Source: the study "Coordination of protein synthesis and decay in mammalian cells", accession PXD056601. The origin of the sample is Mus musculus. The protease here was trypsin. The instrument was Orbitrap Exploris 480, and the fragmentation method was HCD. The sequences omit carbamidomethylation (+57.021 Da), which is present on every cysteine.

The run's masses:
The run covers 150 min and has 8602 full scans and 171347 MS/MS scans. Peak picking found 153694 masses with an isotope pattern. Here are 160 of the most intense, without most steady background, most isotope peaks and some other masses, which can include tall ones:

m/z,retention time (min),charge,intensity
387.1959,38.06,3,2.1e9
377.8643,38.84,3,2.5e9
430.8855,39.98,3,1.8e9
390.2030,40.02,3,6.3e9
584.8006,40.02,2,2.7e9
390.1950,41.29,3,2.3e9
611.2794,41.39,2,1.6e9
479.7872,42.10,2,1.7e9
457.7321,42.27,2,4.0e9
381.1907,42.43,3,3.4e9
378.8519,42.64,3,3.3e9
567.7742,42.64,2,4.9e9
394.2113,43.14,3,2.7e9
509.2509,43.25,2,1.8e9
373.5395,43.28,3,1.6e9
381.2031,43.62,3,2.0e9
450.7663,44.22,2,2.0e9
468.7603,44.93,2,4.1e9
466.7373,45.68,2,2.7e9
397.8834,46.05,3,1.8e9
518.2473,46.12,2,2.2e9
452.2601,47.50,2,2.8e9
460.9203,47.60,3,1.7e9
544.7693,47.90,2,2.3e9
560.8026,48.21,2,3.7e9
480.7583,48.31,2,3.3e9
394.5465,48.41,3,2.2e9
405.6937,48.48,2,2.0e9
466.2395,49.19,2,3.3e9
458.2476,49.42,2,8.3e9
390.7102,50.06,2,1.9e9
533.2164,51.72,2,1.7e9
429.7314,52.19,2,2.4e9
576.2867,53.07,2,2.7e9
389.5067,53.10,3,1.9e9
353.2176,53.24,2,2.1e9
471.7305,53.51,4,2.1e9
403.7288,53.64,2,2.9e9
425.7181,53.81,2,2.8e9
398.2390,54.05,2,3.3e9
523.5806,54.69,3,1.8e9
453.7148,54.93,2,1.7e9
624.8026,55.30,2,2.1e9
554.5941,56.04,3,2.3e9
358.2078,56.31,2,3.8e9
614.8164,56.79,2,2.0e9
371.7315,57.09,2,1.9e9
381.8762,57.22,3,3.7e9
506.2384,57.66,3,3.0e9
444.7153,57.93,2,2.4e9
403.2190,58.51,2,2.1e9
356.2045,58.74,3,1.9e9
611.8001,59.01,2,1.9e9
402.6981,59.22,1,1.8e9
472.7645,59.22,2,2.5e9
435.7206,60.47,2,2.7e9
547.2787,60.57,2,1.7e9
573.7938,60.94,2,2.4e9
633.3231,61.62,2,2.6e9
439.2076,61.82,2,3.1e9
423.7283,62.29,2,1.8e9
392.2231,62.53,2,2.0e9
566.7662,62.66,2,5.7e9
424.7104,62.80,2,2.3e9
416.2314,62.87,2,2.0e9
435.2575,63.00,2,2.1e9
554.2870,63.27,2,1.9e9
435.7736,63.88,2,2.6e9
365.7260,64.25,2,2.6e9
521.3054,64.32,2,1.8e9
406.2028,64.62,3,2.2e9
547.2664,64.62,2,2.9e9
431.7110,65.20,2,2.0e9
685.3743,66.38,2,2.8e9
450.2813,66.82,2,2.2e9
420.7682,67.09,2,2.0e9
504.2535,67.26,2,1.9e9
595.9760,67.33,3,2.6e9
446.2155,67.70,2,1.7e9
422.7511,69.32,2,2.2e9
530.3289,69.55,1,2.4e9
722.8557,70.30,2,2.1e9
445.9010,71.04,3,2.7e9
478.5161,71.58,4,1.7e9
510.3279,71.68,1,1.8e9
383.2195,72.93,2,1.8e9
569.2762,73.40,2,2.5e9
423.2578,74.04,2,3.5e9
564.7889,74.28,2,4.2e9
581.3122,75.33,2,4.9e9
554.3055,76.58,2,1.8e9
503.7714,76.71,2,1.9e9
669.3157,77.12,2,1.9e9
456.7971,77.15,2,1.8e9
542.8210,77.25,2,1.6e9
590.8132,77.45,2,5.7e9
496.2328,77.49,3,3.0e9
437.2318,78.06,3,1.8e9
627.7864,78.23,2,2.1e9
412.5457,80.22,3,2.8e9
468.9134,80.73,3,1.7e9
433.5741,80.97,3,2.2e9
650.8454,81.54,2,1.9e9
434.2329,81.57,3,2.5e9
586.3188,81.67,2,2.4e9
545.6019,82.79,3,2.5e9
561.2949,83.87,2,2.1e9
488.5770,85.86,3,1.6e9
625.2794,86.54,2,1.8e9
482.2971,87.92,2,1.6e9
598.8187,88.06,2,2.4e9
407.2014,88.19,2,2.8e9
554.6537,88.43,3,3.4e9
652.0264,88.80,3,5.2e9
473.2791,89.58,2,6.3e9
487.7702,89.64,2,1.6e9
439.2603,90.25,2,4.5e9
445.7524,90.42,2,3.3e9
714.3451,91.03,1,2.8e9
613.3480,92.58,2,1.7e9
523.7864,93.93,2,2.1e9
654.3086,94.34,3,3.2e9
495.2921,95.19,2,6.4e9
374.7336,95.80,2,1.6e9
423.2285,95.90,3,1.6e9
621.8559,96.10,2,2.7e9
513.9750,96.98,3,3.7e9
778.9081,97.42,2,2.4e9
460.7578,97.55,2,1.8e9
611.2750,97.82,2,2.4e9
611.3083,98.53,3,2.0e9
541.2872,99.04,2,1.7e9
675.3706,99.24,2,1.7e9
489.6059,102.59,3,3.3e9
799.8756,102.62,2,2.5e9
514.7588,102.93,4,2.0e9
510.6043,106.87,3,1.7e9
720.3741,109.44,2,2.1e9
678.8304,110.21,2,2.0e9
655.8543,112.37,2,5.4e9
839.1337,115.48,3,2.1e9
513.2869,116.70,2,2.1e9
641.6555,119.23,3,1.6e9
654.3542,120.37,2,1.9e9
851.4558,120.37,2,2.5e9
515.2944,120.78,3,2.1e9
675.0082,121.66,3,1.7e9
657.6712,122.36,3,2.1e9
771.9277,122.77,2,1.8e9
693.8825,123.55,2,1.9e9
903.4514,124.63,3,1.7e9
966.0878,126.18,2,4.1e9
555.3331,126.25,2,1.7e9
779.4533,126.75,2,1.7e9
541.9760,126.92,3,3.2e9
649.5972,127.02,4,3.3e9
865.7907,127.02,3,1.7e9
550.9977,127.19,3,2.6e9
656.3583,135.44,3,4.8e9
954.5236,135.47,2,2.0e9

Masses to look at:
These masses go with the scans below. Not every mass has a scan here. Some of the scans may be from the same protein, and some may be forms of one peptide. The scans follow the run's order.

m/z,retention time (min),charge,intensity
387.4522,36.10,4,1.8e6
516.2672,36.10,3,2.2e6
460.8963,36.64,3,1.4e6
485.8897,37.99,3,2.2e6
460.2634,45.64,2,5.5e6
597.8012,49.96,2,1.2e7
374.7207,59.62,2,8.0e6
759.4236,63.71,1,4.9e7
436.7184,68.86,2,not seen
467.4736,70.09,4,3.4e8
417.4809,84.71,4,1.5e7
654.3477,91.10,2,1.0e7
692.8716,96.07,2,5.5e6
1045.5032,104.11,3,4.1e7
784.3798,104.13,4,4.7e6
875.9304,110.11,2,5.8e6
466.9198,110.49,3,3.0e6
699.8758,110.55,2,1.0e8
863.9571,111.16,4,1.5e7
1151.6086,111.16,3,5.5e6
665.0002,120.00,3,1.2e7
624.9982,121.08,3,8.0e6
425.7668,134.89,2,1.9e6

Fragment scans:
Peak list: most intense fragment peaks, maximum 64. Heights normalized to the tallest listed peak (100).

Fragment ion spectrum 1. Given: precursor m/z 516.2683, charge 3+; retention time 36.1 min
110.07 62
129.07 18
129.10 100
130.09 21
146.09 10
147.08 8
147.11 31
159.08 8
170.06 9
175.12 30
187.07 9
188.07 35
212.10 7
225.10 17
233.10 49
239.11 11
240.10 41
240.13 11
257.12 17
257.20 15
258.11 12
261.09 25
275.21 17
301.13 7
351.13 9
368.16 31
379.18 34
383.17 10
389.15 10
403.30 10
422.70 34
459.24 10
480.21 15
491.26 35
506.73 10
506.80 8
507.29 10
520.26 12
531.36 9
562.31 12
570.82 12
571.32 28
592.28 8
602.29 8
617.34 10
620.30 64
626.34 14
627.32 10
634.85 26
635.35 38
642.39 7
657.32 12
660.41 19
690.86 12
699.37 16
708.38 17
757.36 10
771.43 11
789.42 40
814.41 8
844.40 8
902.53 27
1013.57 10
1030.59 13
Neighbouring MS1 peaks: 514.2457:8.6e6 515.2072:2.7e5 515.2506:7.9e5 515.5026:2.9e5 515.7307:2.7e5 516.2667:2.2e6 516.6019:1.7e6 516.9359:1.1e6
Proposed sequence: MEQQQLEEQKKK
Confidence in the match: very high, 99%
Marked peaks:
147.11	y1
275.21	y2
403.30	y3
531.36	y4
660.41	y5
902.53	y7
1030.59	y8
708.38	y11++
261.09	b2
389.15	b3
129.10	y1-H2O
130.09	y1-NH3
257.20	y2-H2O
642.39	y5-H2O
1013.57	y8-NH3
506.80	y8-H2O++
507.29	y8-NH3++
570.82	y9-H2O++
571.32	y9-NH3++
634.85	y10-H2O++
635.35	y10-NH3++
699.37	y11-H2O++
233.10	a2

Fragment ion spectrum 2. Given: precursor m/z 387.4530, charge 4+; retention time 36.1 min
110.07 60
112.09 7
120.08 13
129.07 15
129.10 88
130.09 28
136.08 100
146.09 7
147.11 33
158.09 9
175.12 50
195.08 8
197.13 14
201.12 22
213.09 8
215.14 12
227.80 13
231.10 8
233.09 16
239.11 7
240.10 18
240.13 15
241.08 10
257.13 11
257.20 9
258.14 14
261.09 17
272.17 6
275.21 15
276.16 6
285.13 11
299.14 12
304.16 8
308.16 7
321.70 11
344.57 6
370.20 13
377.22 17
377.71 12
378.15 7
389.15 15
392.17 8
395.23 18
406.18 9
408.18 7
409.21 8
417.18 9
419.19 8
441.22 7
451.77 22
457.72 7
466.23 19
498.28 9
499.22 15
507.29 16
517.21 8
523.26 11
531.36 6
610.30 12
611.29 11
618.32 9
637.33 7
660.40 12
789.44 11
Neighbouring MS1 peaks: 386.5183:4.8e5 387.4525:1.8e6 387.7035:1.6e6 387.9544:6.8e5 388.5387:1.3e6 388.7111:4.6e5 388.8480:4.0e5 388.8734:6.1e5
The same neutral mass as scan 1, in a different charge state and at about the same time. Recurring here: scan 1's b2, b3, y1, y2, y4 and y5.
Proposed sequence: MEQQQLEEQKKK
Confidence in the match: very high, 99%
Marked peaks:
147.11	y1
275.21	y2
531.36	y4
660.40	y5
789.44	y6
395.23	y6++
451.77	y7++
261.09	b2
389.15	b3
517.21	b4
129.10	y1-H2O
130.09	y1-NH3
257.20	y2-H2O
321.70	y5-H2O++
507.29	y8-NH3++
233.09	a2

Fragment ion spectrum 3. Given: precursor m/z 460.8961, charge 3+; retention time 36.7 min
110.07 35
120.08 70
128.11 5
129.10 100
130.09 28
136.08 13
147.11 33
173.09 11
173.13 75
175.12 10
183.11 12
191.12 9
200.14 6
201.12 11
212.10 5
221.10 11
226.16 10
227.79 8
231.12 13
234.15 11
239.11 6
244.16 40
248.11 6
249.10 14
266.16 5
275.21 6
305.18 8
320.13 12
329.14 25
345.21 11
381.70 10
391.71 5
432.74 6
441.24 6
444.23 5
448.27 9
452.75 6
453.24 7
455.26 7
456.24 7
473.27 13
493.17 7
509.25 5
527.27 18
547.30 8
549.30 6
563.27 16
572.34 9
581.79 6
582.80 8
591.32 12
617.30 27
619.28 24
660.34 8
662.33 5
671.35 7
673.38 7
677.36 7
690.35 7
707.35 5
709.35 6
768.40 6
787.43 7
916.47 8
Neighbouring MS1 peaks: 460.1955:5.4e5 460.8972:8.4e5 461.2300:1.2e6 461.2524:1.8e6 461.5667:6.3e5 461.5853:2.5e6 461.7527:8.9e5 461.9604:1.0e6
Proposed sequence: FAERDAKEEASK
Confidence in the match: very high, 99%
Marked peaks:
147.11	y1
234.15	y2
305.18	y3
563.27	y5
381.70	y7++
581.79	y10++
617.30	y11++
619.28	b5
129.10	y1-H2O
130.09	y1-NH3
191.12	a2
120.08	imm(F)
Probably co-isolated: SIKHENTVQTPK (3+, m/z 461.25): b2 201.12, y2 244.16, y3 345.21, y4 473.27, y5 572.34, y7 787.43, y8 916.47

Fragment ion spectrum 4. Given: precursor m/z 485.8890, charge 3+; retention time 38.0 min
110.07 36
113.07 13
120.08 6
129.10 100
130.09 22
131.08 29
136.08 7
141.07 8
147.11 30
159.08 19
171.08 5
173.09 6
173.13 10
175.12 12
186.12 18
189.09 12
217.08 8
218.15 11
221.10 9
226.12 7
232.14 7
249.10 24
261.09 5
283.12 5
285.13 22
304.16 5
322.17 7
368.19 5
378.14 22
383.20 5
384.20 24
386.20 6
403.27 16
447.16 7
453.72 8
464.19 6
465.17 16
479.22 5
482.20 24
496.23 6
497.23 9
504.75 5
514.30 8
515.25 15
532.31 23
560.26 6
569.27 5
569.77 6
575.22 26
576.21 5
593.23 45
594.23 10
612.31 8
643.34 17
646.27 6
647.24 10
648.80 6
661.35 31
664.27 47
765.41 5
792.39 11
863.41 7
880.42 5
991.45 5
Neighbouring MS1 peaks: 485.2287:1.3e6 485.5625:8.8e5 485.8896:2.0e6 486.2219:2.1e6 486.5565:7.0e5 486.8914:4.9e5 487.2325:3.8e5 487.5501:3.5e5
Proposed sequence: [Gln->pyro-Glu]-QHESQAMEEGKAK
Confidence in the match: very high, 99%
Marked peaks:
147.11	y1
218.15	y2
403.27	y4
532.31	y5
661.35	y6
792.39	y7
249.10	b2
378.14	b3
465.17	b4
593.23	b5
664.27	b6
129.10	y1-H2O
130.09	y1-NH3
514.30	y5-H2O
643.34	y6-H2O
322.17	y6-H2O++
447.16	b4-H2O
575.22	b5-H2O
576.21	b5-NH3
647.24	b6-NH3
221.10	a2
186.12	GK internal
189.09	ES-CO internal
217.08	ES internal
261.09	ME internal
386.20	EGKA internal
482.20	HESQ internal
110.07	imm(H)

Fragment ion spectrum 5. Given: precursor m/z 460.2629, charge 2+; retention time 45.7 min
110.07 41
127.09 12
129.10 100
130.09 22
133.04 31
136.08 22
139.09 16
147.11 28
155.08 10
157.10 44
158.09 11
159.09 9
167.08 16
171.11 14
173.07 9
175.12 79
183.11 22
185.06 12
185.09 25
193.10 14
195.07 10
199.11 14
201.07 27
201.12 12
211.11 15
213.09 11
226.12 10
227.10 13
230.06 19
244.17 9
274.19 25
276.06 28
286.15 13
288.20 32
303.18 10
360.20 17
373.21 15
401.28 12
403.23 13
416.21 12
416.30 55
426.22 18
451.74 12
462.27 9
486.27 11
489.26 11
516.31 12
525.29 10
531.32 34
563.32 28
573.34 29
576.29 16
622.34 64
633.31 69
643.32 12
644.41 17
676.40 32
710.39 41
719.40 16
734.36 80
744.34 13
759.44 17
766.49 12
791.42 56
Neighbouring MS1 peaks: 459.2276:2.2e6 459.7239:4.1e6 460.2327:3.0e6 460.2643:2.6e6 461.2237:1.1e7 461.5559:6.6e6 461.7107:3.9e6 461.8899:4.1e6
Proposed sequence: KDITSSIR
Confidence in the match: very high, 99%
Marked peaks:
175.12	y1
288.20	y2
462.27	y4
563.32	y5
676.40	y6
791.42	y7
373.21	b7++
158.09	y1-NH3
226.12	b2-H2O
227.10	b2-NH3
Probably co-isolated: SPTGSWQR (2+, m/z 459.72): b2 185.09, y2 303.18, y3 489.26, y4 576.29, y5 633.31, y6 734.36

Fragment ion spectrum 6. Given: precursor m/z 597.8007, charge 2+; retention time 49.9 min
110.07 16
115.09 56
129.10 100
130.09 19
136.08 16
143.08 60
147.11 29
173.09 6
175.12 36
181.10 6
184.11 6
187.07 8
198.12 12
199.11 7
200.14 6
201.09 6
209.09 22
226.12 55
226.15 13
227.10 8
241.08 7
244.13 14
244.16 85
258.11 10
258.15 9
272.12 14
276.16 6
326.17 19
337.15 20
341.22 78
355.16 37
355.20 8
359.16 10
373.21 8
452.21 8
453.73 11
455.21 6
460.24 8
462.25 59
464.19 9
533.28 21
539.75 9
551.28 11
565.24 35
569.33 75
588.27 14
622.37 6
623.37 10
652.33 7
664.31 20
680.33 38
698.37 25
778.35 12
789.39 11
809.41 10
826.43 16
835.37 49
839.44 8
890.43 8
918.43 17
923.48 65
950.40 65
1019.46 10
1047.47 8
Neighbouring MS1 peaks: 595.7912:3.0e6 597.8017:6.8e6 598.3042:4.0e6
Proposed sequence: AAEPQEPVEPK
Confidence in the match: very high, 99%
Marked peaks:
147.11	y1
244.16	y2
373.21	y3
569.33	y5
698.37	y6
826.43	y7
923.48	y8
462.25	y8++
143.08	b2
272.12	b3
129.10	y1-H2O
130.09	y1-NH3
226.15	y2-H2O
355.20	y3-H2O
809.41	y7-NH3
453.73	y8-NH3++
115.09	a2
244.13	a3
326.17	EPV internal
455.21	EPVE internal
551.28	PQEPV internal

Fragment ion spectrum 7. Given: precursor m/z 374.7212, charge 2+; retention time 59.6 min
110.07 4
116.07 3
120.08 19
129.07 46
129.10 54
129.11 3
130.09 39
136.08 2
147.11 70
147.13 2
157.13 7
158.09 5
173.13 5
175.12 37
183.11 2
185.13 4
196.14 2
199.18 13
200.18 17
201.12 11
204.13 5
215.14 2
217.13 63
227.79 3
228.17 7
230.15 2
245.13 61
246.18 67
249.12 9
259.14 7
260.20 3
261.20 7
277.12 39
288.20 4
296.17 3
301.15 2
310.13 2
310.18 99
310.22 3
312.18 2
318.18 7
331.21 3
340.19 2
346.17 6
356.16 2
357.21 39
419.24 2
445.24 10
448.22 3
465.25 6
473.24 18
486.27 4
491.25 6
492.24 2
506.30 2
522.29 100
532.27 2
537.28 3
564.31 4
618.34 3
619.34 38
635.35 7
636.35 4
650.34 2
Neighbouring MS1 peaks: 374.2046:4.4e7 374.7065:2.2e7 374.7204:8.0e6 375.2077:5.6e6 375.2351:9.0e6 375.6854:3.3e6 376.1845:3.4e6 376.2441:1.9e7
Proposed sequence: IAVFNGK
Confidence in the match: very high, 99%
Marked peaks:
147.11	y1
204.13	y2
318.18	y3
465.25	y4
635.35	y6
185.13	b2
129.10	y1-H2O
130.09	y1-NH3
301.15	y3-NH3
448.22	y4-NH3
157.13	a2
120.08	imm(F)

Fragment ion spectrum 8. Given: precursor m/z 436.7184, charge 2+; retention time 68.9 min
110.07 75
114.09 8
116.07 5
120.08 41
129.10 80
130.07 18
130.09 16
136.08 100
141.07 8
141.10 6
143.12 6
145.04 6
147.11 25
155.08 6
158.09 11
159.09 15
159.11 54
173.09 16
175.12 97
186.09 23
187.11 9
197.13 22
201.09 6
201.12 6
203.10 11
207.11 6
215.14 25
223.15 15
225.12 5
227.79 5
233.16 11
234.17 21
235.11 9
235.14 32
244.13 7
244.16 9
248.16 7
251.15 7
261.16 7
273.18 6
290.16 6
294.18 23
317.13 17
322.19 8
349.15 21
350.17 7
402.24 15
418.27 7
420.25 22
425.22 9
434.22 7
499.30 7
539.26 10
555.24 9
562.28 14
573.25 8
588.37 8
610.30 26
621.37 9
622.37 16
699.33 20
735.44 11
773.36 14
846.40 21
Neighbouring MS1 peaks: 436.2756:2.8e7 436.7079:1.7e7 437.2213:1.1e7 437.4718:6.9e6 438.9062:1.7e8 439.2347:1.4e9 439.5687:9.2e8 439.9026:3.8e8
Proposed sequence: VYANMFK
Confidence in the match: very high, 99%
Marked peaks:
147.11	y1
294.18	y2
425.22	y3
539.26	y4
610.30	y5
773.36	y6
129.10	y1-H2O
130.09	y1-NH3
235.14	a2
317.13	ANM internal
349.15	YAN internal
120.08	imm(F)
136.08	imm(Y)

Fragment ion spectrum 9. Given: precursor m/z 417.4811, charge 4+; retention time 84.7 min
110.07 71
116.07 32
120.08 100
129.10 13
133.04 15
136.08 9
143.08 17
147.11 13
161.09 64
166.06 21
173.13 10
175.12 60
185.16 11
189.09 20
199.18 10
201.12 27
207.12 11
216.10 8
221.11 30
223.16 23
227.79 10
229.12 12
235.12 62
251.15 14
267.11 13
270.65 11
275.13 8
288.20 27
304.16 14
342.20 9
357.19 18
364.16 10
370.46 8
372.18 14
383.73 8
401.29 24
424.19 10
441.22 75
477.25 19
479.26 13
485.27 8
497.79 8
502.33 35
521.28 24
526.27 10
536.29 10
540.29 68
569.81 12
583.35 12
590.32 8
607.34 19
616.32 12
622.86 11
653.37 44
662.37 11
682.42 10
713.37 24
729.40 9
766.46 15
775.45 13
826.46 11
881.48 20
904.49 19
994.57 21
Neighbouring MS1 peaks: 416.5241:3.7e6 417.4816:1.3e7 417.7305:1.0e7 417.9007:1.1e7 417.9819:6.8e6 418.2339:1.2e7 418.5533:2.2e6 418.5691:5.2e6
Proposed sequence: TSPHHILDILVHER
Confidence in the match: very high, 99%
Marked peaks:
175.12	y1
304.16	y2
441.22	y3
221.11	y3++
540.29	y4
270.65	y4++
653.37	y5
766.46	y6
383.73	y6++
881.48	y7
994.57	y8
497.79	y8++
622.86	y10++
370.46	y12++++
189.09	b2
424.19	y3-NH3
161.09	a2
201.12	LD-CO internal
207.12	PH-CO internal
223.16	HI-CO internal
229.12	LD internal
235.12	PH internal
251.15	HI internal
267.11	HE internal
275.13	HH internal
342.20	ILD internal
372.18	PHH internal
479.26	HILD internal
713.37	PHHILD internal
110.07	imm(H)
Probably co-isolated: LPHELCTLIR (3+, m/z 417.90): y2 288.20, y3 401.29, b4 477.25, y4 502.33, b5 590.32, y5 662.37, y6 775.45, y7 904.49

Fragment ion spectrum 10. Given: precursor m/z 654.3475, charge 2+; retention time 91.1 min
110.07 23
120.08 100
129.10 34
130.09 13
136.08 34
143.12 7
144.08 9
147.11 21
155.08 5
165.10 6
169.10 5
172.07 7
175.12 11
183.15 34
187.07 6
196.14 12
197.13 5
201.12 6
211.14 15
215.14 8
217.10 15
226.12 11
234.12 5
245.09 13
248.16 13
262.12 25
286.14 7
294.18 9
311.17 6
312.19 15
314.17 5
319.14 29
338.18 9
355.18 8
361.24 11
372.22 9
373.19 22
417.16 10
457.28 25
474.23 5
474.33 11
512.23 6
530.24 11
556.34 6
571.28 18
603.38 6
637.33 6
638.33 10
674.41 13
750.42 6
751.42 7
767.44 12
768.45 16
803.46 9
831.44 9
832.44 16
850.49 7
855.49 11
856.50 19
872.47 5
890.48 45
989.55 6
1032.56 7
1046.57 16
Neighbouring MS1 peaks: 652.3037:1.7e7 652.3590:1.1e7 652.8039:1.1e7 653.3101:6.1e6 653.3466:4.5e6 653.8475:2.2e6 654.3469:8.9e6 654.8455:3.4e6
Proposed sequence: FNGVSEAELLTK
Confidence in the match: very high, 99%
Marked peaks:
147.11	y1
248.16	y2
361.24	y3
474.33	y4
603.38	y5
674.41	y6
803.46	y7
890.48	y8
989.55	y9
1046.57	y10
262.12	b2
319.14	b3
129.10	y1-H2O
130.09	y1-NH3
872.47	y8-H2O
245.09	b2-NH3
234.12	a2
314.17	AEL internal
417.16	SEAE internal
120.08	imm(F)

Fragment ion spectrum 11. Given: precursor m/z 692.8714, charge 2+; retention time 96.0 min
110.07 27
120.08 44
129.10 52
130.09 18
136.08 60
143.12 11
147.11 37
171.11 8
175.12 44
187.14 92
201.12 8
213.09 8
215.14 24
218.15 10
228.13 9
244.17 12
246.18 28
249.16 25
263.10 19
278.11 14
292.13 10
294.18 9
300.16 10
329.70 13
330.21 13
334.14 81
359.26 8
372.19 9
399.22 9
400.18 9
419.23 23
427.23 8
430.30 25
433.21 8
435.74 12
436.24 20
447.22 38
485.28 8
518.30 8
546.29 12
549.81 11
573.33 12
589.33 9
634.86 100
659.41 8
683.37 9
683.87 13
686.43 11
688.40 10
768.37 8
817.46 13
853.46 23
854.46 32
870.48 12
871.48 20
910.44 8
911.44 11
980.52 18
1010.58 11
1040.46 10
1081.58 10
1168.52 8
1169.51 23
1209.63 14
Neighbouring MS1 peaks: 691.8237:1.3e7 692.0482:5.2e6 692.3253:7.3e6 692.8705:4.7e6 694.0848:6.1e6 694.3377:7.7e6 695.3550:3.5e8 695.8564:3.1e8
Proposed sequence: LYQYMLNAGLAK
Confidence in the match: high, 90%
Marked peaks:
147.11	y1
218.15	y2
573.33	y6
686.43	y7
817.46	y8
980.52	y9
129.10	y1-H2O
130.09	y1-NH3
201.12	y2-NH3
249.16	a2
683.87	parent-H2O++
136.08	imm(Y)

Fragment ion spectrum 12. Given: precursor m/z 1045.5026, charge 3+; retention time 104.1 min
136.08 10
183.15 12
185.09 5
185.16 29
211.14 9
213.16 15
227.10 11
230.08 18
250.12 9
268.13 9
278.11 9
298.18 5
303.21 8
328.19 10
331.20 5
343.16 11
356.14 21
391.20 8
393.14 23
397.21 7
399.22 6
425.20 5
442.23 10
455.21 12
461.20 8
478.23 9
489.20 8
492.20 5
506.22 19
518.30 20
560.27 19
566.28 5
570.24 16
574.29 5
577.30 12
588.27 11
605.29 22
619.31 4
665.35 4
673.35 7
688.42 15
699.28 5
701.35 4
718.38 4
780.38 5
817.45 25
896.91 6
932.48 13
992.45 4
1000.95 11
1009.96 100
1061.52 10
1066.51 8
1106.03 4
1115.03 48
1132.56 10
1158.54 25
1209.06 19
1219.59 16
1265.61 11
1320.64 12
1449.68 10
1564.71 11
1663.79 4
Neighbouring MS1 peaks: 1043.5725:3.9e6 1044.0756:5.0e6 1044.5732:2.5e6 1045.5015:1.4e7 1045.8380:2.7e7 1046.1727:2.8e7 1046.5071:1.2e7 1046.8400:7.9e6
Proposed sequence: VLDNYLTSPLPEEVDETSAEDEGISQRK
Confidence in the match: very high, 99%
Marked peaks:
518.30	y4
817.45	y7
932.48	y8
1061.52	y9
1132.56	y10
1219.59	y11
1320.64	y12
1449.68	y13
1564.71	y14
1663.79	y15
896.91	y16++
1009.96	y18++
1066.51	y19++
1115.03	y20++
1158.54	y21++
1209.06	y22++
1265.61	y23++
213.16	b2
328.19	b3
442.23	b4
605.29	b5
718.38	b6
1000.95	y18-H2O++
1106.03	y20-H2O++
425.20	b4-NH3
588.27	b5-NH3
701.35	b6-NH3
185.16	a2
577.30	a5
183.15	PL-CO internal
185.09	SP internal
211.14	PL internal
227.10	PE internal
230.08	DN internal
250.12	NY-CO internal
278.11	NY internal
298.18	SPL internal
343.16	LDN internal
356.14	PEE internal
391.20	NYL internal
393.14	DNY internal
399.22	LTSP internal
455.21	PEEV internal
506.22	LDNY internal
566.28	PLPEE internal
570.24	PEEVD internal
665.35	PLPEEV internal
699.28	PEEVDE internal
136.08	imm(Y)

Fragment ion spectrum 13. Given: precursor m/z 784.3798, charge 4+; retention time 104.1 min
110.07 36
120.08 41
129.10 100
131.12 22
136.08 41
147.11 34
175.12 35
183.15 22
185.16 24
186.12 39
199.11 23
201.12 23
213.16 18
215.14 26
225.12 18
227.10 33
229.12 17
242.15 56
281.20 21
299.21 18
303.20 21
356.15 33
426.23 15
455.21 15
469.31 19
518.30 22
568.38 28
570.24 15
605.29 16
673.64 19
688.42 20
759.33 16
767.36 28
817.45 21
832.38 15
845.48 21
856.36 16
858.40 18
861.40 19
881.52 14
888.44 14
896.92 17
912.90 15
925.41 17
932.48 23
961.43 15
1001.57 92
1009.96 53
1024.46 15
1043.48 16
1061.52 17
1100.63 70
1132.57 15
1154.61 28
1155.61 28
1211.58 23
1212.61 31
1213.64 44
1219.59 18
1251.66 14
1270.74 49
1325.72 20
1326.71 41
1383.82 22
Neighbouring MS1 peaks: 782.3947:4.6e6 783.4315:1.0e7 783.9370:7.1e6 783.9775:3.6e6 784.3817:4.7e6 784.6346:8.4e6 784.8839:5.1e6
Same neutral mass as scan 12, in a different charge state and at about the same time. The peaks in common include that scan's y4, y7, y8, y9, y10, y11, y16++ and y18++.
Proposed sequence: VLDNYLTSPLPEEVDETSAEDEGISQRK
Confidence in the match: very high, 99%
Marked peaks:
147.11	y1
518.30	y4
688.42	y6
817.45	y7
932.48	y8
1061.52	y9
1132.57	y10
1219.59	y11
832.38	y15++
896.92	y16++
961.43	y17++
1009.96	y18++
673.64	y18+++
213.16	b2
605.29	b5
1213.64	b11
129.10	y1-H2O
888.44	b8-H2O
185.16	a2
356.15	PEE internal
455.21	PEEV internal
570.24	PEEVD internal
136.08	imm(Y)

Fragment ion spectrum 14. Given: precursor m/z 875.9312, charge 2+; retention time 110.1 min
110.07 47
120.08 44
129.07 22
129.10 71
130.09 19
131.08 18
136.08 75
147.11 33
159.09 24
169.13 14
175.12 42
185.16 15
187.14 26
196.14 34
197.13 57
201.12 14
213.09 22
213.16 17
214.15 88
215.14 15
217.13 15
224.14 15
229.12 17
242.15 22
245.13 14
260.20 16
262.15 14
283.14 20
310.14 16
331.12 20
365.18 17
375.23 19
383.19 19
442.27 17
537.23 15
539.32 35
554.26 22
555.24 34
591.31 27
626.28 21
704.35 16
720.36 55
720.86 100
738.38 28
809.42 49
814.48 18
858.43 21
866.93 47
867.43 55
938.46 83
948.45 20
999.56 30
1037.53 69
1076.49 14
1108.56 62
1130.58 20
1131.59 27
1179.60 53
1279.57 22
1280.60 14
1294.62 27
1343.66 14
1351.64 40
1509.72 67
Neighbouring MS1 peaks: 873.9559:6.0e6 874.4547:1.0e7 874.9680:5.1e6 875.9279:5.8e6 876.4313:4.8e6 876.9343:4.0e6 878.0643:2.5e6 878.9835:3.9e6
Proposed sequence: QIGTGDAAVEAFSELSR
Confidence in the match: very high, 99%
Marked peaks:
175.12	y1
375.23	y3
591.31	y5
738.38	y6
809.42	y7
938.46	y8
1037.53	y9
1108.56	y10
1179.60	y11
1294.62	y12
1351.64	y13
1509.72	y15
242.15	b2
224.14	b2-H2O
383.19	b4-NH3
554.26	b6-H2O
555.24	b6-NH3
626.28	b7-NH3
214.15	a2
866.93	parent-H2O++
867.43	parent-NH3++
201.12	LS internal
229.12	VE internal
331.12	GTGD internal
120.08	imm(F)

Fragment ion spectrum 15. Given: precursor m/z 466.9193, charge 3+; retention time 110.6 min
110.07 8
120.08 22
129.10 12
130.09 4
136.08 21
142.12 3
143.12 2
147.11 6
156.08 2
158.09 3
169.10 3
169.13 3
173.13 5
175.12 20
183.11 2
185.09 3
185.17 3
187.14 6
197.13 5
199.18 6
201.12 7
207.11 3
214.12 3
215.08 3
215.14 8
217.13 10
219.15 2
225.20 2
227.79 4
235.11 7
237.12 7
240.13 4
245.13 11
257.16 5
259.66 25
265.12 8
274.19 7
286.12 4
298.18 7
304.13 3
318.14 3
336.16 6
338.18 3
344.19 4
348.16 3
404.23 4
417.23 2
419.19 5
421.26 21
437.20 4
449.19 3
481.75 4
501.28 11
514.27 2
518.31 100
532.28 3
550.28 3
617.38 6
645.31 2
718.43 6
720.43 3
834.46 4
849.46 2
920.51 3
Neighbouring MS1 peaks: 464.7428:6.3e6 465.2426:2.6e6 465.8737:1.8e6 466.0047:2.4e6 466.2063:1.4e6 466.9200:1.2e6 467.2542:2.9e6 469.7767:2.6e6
Proposed sequence: LTTYAMTVPFVR
Confidence in the match: very high, 99%
Marked peaks:
175.12	y1
274.19	y2
421.26	y3
518.31	y4
259.66	y4++
617.38	y5
718.43	y6
849.46	y7
920.51	y8
215.14	b2
550.28	b5
158.09	y1-NH3
257.16	y2-NH3
404.23	y3-NH3
501.28	y4-NH3
197.13	b2-H2O
298.18	b3-H2O
532.28	b5-H2O
187.14	a2
173.13	TV-CO internal
183.11	TV-H2O internal
201.12	TV internal
207.11	YA-CO internal
217.13	PF-CO internal
235.11	YA internal
237.12	TY-CO internal
245.13	PF internal
265.12	TY internal
286.12	AMT-H2O internal
304.13	AMT internal
318.14	TYA-H2O internal
336.16	TYA internal
437.20	TTYA internal
120.08	imm(F)
136.08	imm(Y)

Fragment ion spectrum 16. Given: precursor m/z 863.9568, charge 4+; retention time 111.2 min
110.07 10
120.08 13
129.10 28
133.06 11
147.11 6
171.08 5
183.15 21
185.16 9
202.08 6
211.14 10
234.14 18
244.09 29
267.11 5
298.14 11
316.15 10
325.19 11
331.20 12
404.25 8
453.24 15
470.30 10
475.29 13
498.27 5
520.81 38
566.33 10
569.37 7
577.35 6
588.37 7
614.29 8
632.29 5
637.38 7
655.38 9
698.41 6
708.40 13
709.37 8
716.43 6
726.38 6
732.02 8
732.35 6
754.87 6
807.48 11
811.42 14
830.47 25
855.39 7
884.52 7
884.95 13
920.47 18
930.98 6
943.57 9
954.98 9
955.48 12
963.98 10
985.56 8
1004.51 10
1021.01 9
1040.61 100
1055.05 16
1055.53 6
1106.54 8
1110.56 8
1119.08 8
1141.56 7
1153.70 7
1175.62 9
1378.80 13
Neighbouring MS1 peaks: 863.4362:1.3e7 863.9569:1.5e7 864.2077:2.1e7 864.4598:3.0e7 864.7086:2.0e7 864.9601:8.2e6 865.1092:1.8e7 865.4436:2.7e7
Proposed sequence: VLKEVESVTPEHCIFASNTSALPINQIAAVSK
Confidence in the match: very high, 99%
Marked peaks:
147.11	y1
234.14	y2
404.25	y4
475.29	y5
588.37	y6
716.43	y7
830.47	y8
943.57	y9
1040.61	y10
520.81	y10++
1153.70	y11
577.35	y11++
470.30	b4
569.37	b5
698.41	b6
884.52	b8
985.56	b9
754.87	b13++
811.42	b14++
884.95	b15++
920.47	b16++
963.98	b17++
1021.01	b18++
129.10	y1-H2O
954.98	b17-H2O++
955.48	b17-NH3++
1106.54	b20-NH3++
1141.56	b21-H2O++
185.16	a2
183.15	LP-CO internal
202.08	SN internal
211.14	LP internal
267.11	EH internal
298.14	VES-H2O internal
316.15	VES internal
325.19	PIN internal
453.24	PINQ internal
566.33	PINQI internal
110.07	imm(H)
120.08	imm(F)

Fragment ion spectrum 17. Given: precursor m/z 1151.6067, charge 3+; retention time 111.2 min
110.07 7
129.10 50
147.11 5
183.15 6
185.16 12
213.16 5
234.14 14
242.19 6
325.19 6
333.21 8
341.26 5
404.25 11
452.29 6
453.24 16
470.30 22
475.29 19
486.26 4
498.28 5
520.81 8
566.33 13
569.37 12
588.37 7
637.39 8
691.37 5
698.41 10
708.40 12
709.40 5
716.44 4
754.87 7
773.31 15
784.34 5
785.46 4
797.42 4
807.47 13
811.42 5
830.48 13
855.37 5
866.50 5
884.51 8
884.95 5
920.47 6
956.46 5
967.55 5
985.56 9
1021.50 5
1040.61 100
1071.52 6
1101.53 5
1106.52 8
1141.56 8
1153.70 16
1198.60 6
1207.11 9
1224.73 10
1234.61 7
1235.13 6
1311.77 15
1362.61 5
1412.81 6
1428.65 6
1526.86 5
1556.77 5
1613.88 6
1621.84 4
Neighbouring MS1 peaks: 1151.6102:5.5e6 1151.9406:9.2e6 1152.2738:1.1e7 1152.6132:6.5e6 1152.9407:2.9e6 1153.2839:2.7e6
Same neutral mass as scan 16, in a different charge state and at about the same time. The peaks in common include that scan's y4, y5, y6, y7, y8, y10, y10++ and y11.
Proposed sequence: VLKEVESVTPEHCIFASNTSALPINQIAAVSK
Confidence in the match: very high, 99%
Marked peaks:
147.11	y1
234.14	y2
333.21	y3
404.25	y4
475.29	y5
588.37	y6
716.44	y7
830.48	y8
1040.61	y10
520.81	y10++
1153.70	y11
1224.73	y12
1311.77	y13
1412.81	y14
1526.86	y15
1613.88	y16
1556.77	y29++
213.16	b2
341.26	b3
470.30	b4
569.37	b5
698.41	b6
884.51	b8
985.56	b9
754.87	b13++
1621.84	b14
811.42	b14++
884.95	b15++
920.47	b16++
1071.52	b19++
1207.11	b22++
129.10	y1-H2O
452.29	b4-H2O
866.50	b8-H2O
967.55	b9-H2O
1106.52	b20-NH3++
1141.56	b21-H2O++
1198.60	b22-NH3++
185.16	a2
242.19	LK internal
325.19	PIN internal
453.24	PINQ internal
486.26	KEVE internal
566.33	PINQI internal
784.34	PEHCIF internal
110.07	imm(H)

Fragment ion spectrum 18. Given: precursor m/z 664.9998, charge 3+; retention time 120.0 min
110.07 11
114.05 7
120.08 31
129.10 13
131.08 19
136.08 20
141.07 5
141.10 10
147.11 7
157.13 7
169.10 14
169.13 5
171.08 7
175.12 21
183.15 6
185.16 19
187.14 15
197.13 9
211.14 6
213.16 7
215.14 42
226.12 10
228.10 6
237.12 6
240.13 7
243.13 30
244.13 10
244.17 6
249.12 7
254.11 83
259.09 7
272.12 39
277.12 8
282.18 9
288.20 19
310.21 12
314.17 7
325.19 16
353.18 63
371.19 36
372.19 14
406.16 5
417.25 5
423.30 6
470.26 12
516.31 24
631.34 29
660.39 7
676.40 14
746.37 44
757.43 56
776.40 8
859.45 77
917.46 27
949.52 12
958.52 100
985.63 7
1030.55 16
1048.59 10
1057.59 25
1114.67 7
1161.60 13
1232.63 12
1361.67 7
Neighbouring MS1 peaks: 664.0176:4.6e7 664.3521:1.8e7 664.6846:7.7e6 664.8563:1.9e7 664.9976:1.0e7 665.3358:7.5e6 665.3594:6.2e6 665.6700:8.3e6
Proposed sequence: IEEFLEAMLCPPRYPK
Confidence in the match: very high, 99%
Marked peaks:
147.11	y1
244.17	y2
660.39	y5
757.43	y6
917.46	y7
1030.55	y8
1161.60	y9
1232.63	y10
1361.67	y11
243.13	b2
129.10	y1-H2O
215.14	a2
314.17	LEA internal
406.16	EEF internal
120.08	imm(F)
136.08	imm(Y)
Probably co-isolated: APLVCLPVFVSK (2+, m/z 665.38): b2 169.10, b3 282.18, y6 676.40, y8 949.52, y9 1048.59

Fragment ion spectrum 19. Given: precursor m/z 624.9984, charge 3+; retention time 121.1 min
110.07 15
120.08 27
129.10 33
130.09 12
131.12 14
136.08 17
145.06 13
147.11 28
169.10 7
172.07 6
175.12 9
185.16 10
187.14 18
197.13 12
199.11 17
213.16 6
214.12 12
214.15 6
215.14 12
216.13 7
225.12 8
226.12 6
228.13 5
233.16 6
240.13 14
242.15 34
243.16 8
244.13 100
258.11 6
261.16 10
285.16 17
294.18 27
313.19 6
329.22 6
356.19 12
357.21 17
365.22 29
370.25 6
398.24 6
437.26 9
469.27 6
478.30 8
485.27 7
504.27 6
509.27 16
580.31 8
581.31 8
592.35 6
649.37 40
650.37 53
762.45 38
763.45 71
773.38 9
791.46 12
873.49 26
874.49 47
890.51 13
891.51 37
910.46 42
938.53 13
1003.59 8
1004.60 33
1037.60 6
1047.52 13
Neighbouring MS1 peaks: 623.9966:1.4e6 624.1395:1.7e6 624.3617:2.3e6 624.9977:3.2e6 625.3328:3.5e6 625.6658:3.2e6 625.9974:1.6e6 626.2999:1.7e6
Proposed sequence: LTLGEALQHPFFACLR
Confidence in the match: high, 90%
Marked peaks:
175.12	y1
910.46	y7
1047.52	y8
773.38	y13++
215.14	b2
197.13	b2-H2O
187.14	a2
110.07	imm(H)
120.08	imm(F)

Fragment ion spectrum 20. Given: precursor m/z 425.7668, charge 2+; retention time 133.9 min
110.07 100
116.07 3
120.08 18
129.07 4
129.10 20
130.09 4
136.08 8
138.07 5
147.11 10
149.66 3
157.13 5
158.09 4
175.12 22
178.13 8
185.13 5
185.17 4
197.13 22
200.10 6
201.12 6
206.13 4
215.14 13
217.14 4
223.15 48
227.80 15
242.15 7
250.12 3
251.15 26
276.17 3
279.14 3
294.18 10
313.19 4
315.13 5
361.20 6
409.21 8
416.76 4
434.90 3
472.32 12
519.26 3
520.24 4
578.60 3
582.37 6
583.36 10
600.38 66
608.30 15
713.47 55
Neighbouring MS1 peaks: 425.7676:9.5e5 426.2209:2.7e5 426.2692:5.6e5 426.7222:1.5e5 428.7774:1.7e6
Proposed sequence: no confident match

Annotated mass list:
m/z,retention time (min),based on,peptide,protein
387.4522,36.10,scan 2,MEQQQLEEQKKK,Hells
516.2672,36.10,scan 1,MEQQQLEEQKKK,Hells
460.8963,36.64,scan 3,FAERDAKEEASK,Fkbp5
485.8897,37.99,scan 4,[Gln->pyro-Glu]-QHESQAMEEGKAK,Fkbp5
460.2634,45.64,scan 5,KDITSSIR,Gtf3c1
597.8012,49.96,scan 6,AAEPQEPVEPK,Tdg
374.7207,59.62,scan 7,IAVFNGK,Tdg
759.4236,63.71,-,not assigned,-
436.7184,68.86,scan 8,VYANMFK,Fkbp5
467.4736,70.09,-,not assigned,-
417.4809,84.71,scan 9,TSPHHILDILVHER,Ahctf1
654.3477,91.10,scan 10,FNGVSEAELLTK,Tdg
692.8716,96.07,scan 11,LYQYMLNAGLAK,Gtf3c1
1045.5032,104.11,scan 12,VLDNYLTSPLPEEVDETSAEDEGISQRK,Clic1
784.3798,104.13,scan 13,VLDNYLTSPLPEEVDETSAEDEGISQRK,Clic1
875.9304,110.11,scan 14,QIGTGDAAVEAFSELSR,Ahctf1
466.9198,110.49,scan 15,LTTYAMTVPFVR,Hadha
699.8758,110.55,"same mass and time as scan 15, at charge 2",LTTYAMTVPFVR,Hadha
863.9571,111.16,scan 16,VLKEVESVTPEHCIFASNTSALPINQIAAVSK,Hadha
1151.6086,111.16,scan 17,VLKEVESVTPEHCIFASNTSALPINQIAAVSK,Hadha
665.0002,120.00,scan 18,IEEFLEAMLCPPRYPK,Clic1
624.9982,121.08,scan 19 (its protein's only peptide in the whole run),LTLGEALQHPFFACLR,Clk2 (rests on one peptide)
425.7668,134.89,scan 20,not assigned,-

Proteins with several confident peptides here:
- Scans 3, 4 and 8: 3 peptides of Peptidyl-prolyl cis-trans isomerase FKBP5 (Fkbp5, Q64378). These scans cover residues 408-414, 416-427 and 441-453 of its 456 residues.
- Scans 5 and 11: 2 peptides of General transcription factor 3C polypeptide 1 (Gtf3c1, Q8K284). These scans cover residues 121-128 and 293-304 of its 2101 residues.
- Scans 6, 7 and 10: 3 peptides of G/T mismatch-specific thymine DNA glycosylase (Tdg, P56581). These scans cover residues 78-88, 122-133 and 237-243 of its 421 residues.
- Scans 9 and 14: 2 peptides of Protein ELYS (Ahctf1, Q8CJF7). These scans cover residues 440-453 and 1386-1402 of its 2243 residues.
- Scans 12, 13 and 18: 2 peptides of Chloride intracellular channel protein 1 (Clic1, Q9Z1Q5). These scans cover residues 80-95 and 139-166 of its 241 residues.
- Scans 15, 16 and 17: 2 peptides of Trifunctional enzyme subunit alpha, mitochondrial (Hadha, Q8BMS1). These scans cover residues 268-279 and 458-489 of its 763 residues.